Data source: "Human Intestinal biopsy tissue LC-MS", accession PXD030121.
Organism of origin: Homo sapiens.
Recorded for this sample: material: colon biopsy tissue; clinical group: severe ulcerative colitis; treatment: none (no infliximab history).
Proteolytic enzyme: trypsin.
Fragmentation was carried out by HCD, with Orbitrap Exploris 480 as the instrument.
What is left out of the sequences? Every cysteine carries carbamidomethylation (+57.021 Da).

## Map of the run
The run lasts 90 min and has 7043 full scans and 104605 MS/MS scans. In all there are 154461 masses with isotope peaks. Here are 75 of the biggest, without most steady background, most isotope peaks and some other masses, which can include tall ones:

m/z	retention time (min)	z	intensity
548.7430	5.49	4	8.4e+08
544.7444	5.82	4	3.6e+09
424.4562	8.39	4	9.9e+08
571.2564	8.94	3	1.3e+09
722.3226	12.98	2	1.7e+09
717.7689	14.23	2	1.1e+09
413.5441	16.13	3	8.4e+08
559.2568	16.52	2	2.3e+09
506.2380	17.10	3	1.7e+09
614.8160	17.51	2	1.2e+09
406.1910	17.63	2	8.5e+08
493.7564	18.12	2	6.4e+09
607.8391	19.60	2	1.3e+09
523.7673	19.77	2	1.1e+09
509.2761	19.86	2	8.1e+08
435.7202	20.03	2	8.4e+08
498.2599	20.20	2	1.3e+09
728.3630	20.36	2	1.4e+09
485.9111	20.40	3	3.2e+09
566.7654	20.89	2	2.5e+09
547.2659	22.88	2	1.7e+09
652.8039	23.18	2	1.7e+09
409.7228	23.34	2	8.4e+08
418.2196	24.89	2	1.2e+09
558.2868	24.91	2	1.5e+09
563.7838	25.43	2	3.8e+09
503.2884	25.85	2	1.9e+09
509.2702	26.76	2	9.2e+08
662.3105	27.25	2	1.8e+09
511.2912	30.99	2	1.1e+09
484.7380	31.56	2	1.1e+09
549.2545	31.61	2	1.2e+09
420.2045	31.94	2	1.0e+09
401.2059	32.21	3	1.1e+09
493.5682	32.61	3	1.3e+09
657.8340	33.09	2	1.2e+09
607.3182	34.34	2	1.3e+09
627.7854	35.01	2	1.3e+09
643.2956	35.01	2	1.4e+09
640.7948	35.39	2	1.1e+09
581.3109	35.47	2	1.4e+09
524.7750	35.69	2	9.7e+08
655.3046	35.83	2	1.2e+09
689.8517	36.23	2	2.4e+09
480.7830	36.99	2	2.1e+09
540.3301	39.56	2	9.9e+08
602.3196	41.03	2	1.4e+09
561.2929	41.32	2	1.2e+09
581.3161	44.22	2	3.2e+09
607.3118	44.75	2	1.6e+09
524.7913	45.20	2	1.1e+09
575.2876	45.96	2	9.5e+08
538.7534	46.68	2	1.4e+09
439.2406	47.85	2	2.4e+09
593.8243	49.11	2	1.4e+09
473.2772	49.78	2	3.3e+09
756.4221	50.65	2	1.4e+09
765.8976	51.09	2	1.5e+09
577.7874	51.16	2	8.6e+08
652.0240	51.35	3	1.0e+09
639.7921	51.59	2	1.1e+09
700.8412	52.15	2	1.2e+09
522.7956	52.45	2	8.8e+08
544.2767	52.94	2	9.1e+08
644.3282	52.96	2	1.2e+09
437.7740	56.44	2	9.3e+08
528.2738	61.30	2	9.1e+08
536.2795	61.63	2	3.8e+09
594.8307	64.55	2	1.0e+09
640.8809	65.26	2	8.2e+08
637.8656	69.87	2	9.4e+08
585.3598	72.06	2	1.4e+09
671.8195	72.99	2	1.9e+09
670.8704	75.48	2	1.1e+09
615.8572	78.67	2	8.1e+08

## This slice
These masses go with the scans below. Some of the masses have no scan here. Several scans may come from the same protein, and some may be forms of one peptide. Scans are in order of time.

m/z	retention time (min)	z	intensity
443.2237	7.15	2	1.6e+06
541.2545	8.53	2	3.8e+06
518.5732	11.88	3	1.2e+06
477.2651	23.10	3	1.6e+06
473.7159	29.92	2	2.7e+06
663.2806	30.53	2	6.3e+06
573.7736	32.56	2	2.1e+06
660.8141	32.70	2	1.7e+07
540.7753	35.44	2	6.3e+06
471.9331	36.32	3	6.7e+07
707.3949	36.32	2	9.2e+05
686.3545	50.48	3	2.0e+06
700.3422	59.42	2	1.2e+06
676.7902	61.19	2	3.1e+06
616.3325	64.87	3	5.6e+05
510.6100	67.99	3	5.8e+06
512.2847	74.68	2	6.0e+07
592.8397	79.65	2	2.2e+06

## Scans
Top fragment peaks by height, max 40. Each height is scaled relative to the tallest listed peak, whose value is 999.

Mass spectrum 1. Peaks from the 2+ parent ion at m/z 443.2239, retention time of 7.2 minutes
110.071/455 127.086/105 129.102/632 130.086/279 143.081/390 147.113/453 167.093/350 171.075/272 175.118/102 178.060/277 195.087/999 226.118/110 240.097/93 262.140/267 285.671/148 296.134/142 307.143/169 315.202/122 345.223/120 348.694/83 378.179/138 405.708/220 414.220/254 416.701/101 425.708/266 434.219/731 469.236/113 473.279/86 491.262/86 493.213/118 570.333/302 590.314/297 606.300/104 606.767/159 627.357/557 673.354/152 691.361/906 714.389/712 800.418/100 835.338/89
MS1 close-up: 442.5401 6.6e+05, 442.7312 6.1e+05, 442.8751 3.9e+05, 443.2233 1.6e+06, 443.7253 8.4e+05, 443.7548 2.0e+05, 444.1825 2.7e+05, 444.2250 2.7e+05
Fragment assignments:
y1 +K	147.11
y2 +D	262.14
y6	590.31
y7 +T	691.36
b2 +GH	195.09
b3 +T	296.13
y1-H2O	129.10
y1-NH3	130.09
y7-H2O	673.35
y8-H2O++	405.71
b6-H2O	493.21
b7-H2O	606.30
a2	167.09
precursor-H2O++	434.22
imm(H)	110.07
Assignment: GHTGGTLDK
Match confidence: 98%
Competing matches: none

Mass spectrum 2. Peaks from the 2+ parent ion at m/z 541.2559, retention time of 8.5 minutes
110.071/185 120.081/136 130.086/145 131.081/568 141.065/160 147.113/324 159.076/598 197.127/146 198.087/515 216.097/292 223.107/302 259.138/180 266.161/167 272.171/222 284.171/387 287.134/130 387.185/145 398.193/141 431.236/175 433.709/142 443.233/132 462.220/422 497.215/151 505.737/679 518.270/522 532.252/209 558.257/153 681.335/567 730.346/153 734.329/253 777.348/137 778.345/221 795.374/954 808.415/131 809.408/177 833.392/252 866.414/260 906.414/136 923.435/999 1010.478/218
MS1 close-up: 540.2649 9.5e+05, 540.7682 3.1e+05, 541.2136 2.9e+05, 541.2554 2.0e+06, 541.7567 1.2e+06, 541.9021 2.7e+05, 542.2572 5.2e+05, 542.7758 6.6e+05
Fragment assignments:
y1 +K	147.11
y2 +H	284.17
y3 +F	431.24
y4 +S	518.27
y5 +Y	681.34
y6 +N	795.37
y6++	398.19
y7 +A	866.41
y7++	433.71
y8 +G	923.44
y8++	462.22
y9++ +S	505.74
b2 +AS	159.08
b3 +G	216.10
b4 +A	287.13
y1-NH3	130.09
y2-H2O	266.16
y6-NH3	778.35
y8-NH3	906.41
b2-H2O	141.07
b3-H2O	198.09
a2	131.08
a4	259.14
precursor-H2O++	532.25
imm(H)	110.07
imm(F)	120.08
Assignment: ASGANYSFHK
Match confidence: 99%
Competing matches: none

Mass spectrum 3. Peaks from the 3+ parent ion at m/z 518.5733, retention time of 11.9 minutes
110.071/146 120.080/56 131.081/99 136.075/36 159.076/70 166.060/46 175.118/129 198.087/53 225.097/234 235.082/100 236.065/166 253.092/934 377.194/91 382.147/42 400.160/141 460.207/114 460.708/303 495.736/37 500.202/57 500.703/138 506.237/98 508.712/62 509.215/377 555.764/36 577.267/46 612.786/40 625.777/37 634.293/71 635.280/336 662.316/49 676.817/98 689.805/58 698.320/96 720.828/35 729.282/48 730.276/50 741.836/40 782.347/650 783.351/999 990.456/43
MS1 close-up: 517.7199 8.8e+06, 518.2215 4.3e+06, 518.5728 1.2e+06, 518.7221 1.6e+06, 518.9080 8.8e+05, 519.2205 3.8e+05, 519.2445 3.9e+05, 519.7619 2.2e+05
Fragment assignments:
y1 +R	175.12
y8	990.46
y8++	495.74
y9++ +Y	577.27
y10++ +N	634.29
y12++ +GA	698.32
y13++ +S	741.84
b2 +AS	159.08
y10-NH3++	625.78
y12-NH3++	689.81
b3-H2O	198.09
a2	131.08
imm(H)	110.07
imm(F)	120.08
imm(Y)	136.08
Assignment: ASGANYSFHK[Carbamyl]ESGR
Match confidence: 35%
Competing matches: none

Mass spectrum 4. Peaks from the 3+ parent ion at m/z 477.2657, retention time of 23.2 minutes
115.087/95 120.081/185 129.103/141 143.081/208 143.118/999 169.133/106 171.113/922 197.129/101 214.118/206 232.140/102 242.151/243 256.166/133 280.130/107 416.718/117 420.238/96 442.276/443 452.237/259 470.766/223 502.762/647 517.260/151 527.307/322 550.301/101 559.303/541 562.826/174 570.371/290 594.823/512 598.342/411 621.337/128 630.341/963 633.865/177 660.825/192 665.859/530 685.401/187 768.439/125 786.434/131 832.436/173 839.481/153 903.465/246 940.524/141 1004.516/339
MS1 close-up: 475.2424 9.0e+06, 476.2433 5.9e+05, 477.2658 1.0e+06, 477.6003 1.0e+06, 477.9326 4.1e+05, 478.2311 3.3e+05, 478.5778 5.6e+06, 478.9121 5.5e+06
Fragment assignments:
y2 +GR	232.14
y4 +PL	442.28
y5 +K	570.37
y6 +D	685.40
y7 +M[Oxidation]	832.44
y7++	416.72
y8 +A	903.47
y8++	452.24
y9 +T	1004.52
y9++	502.76
y10++ +L	559.30
y11++ +A	594.82
y12++ +A	630.34
y13++ +A	665.86
b2 +VA	171.11
b3 +A	242.15
y7-CH4SO	768.44
y8-CH4SO++	420.24
y9-CH4SO	940.52
y9-CH4SO++	470.77
y10-CH4SO++	527.31
y10-H2O++	550.30
y11-CH4SO++	562.83
y12-CH4SO++	598.34
y12-H2O++	621.34
a2	143.12
internal-AA-CO	115.09
internal-AA	143.08
internal-AAA	214.12
internal-AAL	256.17
Assignment: VAAALTAM[Oxidation]DKPLGR
Match confidence: 99%
Competing matches: none

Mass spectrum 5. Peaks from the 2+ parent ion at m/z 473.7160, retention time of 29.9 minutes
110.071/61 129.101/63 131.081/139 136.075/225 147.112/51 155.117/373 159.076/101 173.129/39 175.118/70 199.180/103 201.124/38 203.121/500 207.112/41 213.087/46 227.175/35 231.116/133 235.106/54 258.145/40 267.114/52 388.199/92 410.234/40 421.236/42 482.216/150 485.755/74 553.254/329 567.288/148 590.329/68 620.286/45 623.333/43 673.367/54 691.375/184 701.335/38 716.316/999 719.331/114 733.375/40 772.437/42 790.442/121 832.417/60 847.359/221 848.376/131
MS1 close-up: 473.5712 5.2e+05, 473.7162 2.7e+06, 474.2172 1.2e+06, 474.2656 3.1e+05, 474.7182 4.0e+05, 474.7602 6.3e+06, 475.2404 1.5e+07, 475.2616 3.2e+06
Fragment assignments:
y1 +R	175.12
y3 +FC	482.22
y4 +A	553.25
y5 +Y	716.32
y6 +M	847.36
b2 +VM	231.12
a2	203.12
internal-YA-CO	207.11
internal-YA	235.11
imm(Y)	136.08
Assignment: VMYAFCR
Match confidence: 99%
Competing matches: none

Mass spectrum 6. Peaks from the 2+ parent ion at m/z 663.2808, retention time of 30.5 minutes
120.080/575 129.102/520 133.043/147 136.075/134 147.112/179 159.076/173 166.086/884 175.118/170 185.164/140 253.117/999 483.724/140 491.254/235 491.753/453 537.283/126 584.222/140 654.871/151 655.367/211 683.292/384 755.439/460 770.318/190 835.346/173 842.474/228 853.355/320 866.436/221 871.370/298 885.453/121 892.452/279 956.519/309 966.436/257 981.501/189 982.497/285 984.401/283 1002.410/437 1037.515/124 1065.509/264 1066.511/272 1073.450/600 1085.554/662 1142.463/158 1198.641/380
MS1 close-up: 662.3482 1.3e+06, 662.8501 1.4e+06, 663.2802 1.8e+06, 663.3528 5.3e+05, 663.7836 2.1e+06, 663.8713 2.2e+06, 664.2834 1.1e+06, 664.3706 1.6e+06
Fragment assignments:
y1 +F	166.09
y2 +S	253.12
y9	966.44
y9++	483.72
b6	584.22
b7 +V	683.29
b8 +S	770.32
b9 +T	871.37
b10 +M	1002.41
b11 +A	1073.45
b9-H2O	853.36
b10-H2O	984.40
b12-H2O	1142.46
internal-AS	159.08
imm(F)	120.08
imm(C(cam))	133.04
Assignment: GACASHVSTMASF
Match confidence: 99%
Competing matches: none

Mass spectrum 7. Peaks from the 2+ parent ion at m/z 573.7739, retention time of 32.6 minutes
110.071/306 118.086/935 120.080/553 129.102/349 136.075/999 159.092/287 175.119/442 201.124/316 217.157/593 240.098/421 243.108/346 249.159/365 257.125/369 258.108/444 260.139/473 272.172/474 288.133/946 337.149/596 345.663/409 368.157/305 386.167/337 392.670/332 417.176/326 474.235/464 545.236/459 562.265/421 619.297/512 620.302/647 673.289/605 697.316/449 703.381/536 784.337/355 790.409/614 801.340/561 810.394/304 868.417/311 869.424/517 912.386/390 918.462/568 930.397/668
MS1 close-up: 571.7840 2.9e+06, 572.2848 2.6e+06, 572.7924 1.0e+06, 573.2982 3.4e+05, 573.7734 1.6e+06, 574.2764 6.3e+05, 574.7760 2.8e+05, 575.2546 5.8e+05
Fragment assignments:
y1 +V	118.09
y2 +V	217.16
b2 +TW	288.13
b3 +E	417.18
b4 +Q	545.24
b5 +Q	673.29
b6 +Q	801.34
b7 +E	930.40
b6-NH3	784.34
b7-H2O	912.39
a2	260.14
internal-EQQ-H2O	368.16
internal-EQQ	386.17
imm(W)	159.09
Assignment: TWEQQQEVV
Match confidence: 99%
Competing matches: none

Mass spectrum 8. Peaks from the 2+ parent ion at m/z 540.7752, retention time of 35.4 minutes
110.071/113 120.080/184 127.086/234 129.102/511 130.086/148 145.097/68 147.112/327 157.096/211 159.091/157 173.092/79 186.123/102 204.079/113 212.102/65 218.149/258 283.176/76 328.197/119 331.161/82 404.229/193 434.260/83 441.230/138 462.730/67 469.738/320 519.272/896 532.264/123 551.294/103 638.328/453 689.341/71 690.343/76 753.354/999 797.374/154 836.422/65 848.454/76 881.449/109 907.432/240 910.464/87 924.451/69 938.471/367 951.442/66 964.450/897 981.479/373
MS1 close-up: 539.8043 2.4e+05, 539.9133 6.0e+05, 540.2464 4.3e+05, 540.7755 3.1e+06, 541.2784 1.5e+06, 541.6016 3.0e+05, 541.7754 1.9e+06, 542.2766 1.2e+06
Fragment assignments:
y1 +K	147.11
y2 +A	218.15
y3 +W	404.23
y4 +F	551.29
y5 +S	638.33
y6 +D	753.35
y7 +K[Carbamyl]	924.45
y7++	462.73
y8 +G	981.48
b2 +VG	157.10
b3 +K[Carbamyl]	328.20
y1-NH3	130.09
y7-NH3	907.43
y8-NH3	964.45
a2	129.10
precursor-NH3++	532.26
imm(F)	120.08
imm(W)	159.09
Assignment: VGK[Carbamyl]DSFWAK
Match confidence: 85%
Competing matches: [Carbamyl]-VGKDSFWAK 5%
Too few site-determining ions to place the modification firmly.

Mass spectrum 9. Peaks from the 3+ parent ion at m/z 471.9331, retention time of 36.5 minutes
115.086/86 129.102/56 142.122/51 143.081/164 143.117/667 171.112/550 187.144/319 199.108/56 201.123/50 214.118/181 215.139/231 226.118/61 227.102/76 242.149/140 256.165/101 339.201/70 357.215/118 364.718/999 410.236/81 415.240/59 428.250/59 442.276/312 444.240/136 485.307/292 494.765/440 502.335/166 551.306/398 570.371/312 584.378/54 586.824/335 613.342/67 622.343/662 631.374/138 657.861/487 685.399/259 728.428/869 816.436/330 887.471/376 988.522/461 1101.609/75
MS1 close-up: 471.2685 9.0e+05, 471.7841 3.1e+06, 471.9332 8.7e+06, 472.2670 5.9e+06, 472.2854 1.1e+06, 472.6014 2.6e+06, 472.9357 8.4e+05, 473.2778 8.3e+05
Compared with scan 4, this peptide measures about 16.00 Da lighter. The peaks in common include scan 4's b2, b3, y4, y5 and y6. Moved by the same mass, divided by the ion's charge: scan 4's y7 to 816.44, y8 to 887.47, y8++ to 444.24, y9 to 988.52, y9++ to 494.77.
Fragment assignments:
y4	442.28
y5 +K	570.37
y6 +D	685.40
y7 +M	816.44
y8 +A	887.47
y8++	444.24
y9 +T	988.52
y9++	494.77
y10 +L	1101.61
y10++	551.31
y11++ +A	586.82
y12++ +A	622.34
y13++ +A	657.86
b2 +VA	171.11
b3 +A	242.15
y12-H2O++	613.34
a2	143.12
internal-AA-CO	115.09
internal-AA	143.08
internal-LT-CO	187.14
internal-AAA	214.12
internal-LT	215.14
internal-AAL	256.17
Assignment: VAAALTAMDKPLGR
Match confidence: 99%
Competing matches: none

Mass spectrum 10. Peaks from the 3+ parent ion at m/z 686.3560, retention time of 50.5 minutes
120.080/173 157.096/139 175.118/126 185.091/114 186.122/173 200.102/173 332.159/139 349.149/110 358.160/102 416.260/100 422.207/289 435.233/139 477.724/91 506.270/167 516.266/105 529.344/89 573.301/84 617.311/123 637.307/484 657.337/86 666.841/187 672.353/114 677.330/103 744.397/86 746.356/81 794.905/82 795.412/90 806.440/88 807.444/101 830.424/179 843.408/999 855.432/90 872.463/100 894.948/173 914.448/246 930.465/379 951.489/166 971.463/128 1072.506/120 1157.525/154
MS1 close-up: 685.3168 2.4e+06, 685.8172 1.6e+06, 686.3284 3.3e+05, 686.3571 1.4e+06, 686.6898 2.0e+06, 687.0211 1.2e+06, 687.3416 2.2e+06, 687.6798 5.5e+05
Fragment assignments:
y1 +R	175.12
y4 +HFG	516.27
y5 +T	617.31
y6 +E	746.36
y7 +P	843.41
y7++	422.21
y8 +Q	971.46
y9 +T	1072.51
y11++ +QL	657.34
b2 +SP	185.09
b3 +F	332.16
b5 +LQ	573.30
b6 +K[Carbamyl]	744.40
b7 +Q	872.46
y8-NH3++	477.72
b7-NH3	855.43
a2	157.10
imm(F)	120.08
Assignment: SPFLQK[Carbamyl]QLTQPETHFGR
Match confidence: 90%
Competing matches: none

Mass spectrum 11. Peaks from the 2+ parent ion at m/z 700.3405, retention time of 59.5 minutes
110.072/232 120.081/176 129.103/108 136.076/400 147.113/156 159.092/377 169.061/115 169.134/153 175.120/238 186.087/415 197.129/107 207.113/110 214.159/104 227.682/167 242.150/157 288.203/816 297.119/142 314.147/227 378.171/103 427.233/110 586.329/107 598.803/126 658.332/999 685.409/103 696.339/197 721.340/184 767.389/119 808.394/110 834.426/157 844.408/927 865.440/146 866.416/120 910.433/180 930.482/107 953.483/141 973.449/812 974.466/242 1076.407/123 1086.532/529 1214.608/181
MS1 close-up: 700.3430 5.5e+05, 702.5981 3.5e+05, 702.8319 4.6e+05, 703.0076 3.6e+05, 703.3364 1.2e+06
Fragment assignments:
y1 +R	175.12
y5	658.33
y6 +W	844.41
y7 +E	973.45
y8 +L	1086.53
y9 +Q	1214.61
b2 +GQ	186.09
b3 +Q	314.15
b4 +L	427.23
y9-H2O++	598.80
b2-NH3	169.06
b3-NH3	297.12
internal-QL	242.15
imm(W)	159.09
Assignment: GQQLEWPEAWR
Match confidence: 99%
Competing matches: none

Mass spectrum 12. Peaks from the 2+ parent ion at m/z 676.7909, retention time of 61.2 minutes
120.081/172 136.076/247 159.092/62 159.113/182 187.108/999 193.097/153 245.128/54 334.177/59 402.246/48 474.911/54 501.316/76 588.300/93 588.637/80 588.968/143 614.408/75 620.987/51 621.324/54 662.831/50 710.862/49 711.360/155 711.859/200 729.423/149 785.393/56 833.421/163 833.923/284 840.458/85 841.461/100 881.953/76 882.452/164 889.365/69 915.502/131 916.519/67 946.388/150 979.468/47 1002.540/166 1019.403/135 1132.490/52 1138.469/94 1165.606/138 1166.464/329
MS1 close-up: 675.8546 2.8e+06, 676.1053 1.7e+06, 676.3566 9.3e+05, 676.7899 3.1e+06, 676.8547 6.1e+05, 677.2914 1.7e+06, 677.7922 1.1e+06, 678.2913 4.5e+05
Fragment assignments:
y2 +PA	187.11
y3 +F	334.18
y11	1132.49
b10	1019.40
b11 +F	1166.46
a2	193.10
a11	1138.47
imm(F)	120.08
imm(Y)	136.08
Assignment: GYGPDGHFGMFPA
Match confidence: 55%
Competing matches: none

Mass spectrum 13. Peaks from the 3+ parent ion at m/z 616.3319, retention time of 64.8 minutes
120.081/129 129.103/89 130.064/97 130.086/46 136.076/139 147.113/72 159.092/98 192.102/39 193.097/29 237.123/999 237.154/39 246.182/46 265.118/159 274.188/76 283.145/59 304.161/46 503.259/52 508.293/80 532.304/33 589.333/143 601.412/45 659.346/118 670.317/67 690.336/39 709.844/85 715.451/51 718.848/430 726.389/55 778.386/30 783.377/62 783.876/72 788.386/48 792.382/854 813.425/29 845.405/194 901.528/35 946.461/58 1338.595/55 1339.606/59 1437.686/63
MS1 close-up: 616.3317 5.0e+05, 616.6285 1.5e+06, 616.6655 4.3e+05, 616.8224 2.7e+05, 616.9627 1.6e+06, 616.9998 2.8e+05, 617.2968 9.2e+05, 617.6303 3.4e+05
Fragment assignments:
y2 +VR	274.19
y4 +ND	503.26
y6 +GV	659.35
y7 +E	788.39
y8 +G	845.41
y9 +T	946.46
b5	601.41
b6 +N	715.45
b7 +W	901.53
b14-H2O++	778.39
imm(F)	120.08
imm(W)	159.09
Assignment: KFVLINWTGEGVNDVR
Match confidence: 99%
Competing matches: none

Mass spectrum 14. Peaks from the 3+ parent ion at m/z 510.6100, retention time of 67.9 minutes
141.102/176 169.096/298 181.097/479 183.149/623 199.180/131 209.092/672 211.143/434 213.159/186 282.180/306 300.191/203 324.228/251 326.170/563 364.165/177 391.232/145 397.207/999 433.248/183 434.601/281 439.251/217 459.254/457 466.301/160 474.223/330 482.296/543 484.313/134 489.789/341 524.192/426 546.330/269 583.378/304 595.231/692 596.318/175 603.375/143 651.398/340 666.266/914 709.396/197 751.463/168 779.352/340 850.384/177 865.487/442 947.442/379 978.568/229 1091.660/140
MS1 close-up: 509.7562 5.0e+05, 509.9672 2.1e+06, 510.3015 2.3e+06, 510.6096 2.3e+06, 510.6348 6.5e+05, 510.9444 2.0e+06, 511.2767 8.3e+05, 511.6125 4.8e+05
Fragment assignments:
y3 +GCK	364.17
y4 +C	524.19
y5 +A	595.23
y6 +A	666.27
y7 +L	779.35
y8 +A	850.38
y9 +P	947.44
y9++	474.22
b3 +VSL	300.19
b6 +VLA	583.38
b8 +PA	751.46
b2-H2O	169.10
b3-H2O	282.18
Assignment: VSLVLAPALAACGCK
Match confidence: 99%
Competing matches: none
Further peaks fit a co-eluting peptide: EPPLLLGVLHPNTK, charge 3, m/z 509.97; its peaks: y4 459.25, y6 709.40, y8 865.49, y9 978.57

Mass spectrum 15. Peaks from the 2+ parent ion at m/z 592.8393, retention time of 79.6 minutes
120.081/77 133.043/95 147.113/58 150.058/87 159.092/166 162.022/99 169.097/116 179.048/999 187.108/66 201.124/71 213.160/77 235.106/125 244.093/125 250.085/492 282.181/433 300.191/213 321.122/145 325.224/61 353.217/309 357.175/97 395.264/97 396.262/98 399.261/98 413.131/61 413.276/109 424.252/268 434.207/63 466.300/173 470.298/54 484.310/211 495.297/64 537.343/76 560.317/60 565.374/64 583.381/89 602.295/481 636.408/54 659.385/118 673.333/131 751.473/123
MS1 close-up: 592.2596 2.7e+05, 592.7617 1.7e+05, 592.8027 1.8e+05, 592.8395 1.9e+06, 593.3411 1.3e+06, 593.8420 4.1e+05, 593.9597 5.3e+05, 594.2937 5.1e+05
Against scan 14, the neutral mass is about 345.14 Da lighter. The peaks in common include that scan's b3, b6 and b8. Moved by the same mass: scan 14's y4 to 179.05 (y1 here), y5 to 250.09 (y2 here), y6 to 321.12 (y3 here), y7 to 434.21 (y4 here), y9 to 602.30 (y6 here).
Fragment assignments:
y1 +C	179.05
y2 +A	250.09
y3 +A	321.12
y4 +L	434.21
y6 +PA	602.30
y7 +A	673.33
b2 +VS	187.11
b3 +L	300.19
b4 +V	399.26
b6 +LA	583.38
b8 +PA	751.47
b2-H2O	169.10
b3-H2O	282.18
b6-H2O	565.37
internal-SL	201.12
internal-LV	213.16
internal-LAPA	353.22
internal-SLVL	413.28
internal-PALAA	424.25
imm(C(cam))	133.04
Assignment: VSLVLAPALAAC
Match confidence: 99%
Competing matches: none

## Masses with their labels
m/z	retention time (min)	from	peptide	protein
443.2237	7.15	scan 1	GHTGGTLDK	TYMP
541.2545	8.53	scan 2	ASGANYSFHK	DBNL
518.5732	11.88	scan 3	ASGANYSFHK[Carbamyl]ESGR (only a guess)	DBNL, if the peptide is right
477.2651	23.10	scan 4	VAAALTAM[Oxidation]DKPLGR	TYMP
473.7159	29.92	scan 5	VMYAFCR	DBNL
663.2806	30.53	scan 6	GACASHVSTMASF	DBNL
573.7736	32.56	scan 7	TWEQQQEVV	DBNL
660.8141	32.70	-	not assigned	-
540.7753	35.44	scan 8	VGK[Carbamyl]DSFWAK (site uncertain)	DBNL
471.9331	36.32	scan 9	VAAALTAMDKPLGR	TYMP
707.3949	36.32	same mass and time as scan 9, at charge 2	VAAALTAMDKPLGR	TYMP
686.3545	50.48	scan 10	SPFLQK[Carbamyl]QLTQPETHFGR	DBNL
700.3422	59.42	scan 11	GQQLEWPEAWR	TYMP
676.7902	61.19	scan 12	GYGPDGHFGMFPA (uncertain)	DBNL, if the peptide is right
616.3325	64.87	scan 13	KFVLINWTGEGVNDVR	DBNL
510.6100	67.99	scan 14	VSLVLAPALAACGCK	TYMP
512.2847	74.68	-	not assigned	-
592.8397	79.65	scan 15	VSLVLAPALAAC	TYMP

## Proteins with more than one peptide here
- Scans 1, 4, 9, 11, 14 and 15: 5 peptides of Thymidine phosphorylase (TYMP, P19971). These scans cover residues 99-109, 125-139, 149-157 and 266-279 of its 482 residues.
- Scans 2, 5, 6, 7, 8, 10 and 13: 7 peptides of Drebrin-like protein (DBNL, Q9UJU6). These scans cover residues 62-68, 78-93, 95-107, 135-144, 174-182, 236-244 and 283-299 of its 430 residues. Scans 3 and 12 may belong here too.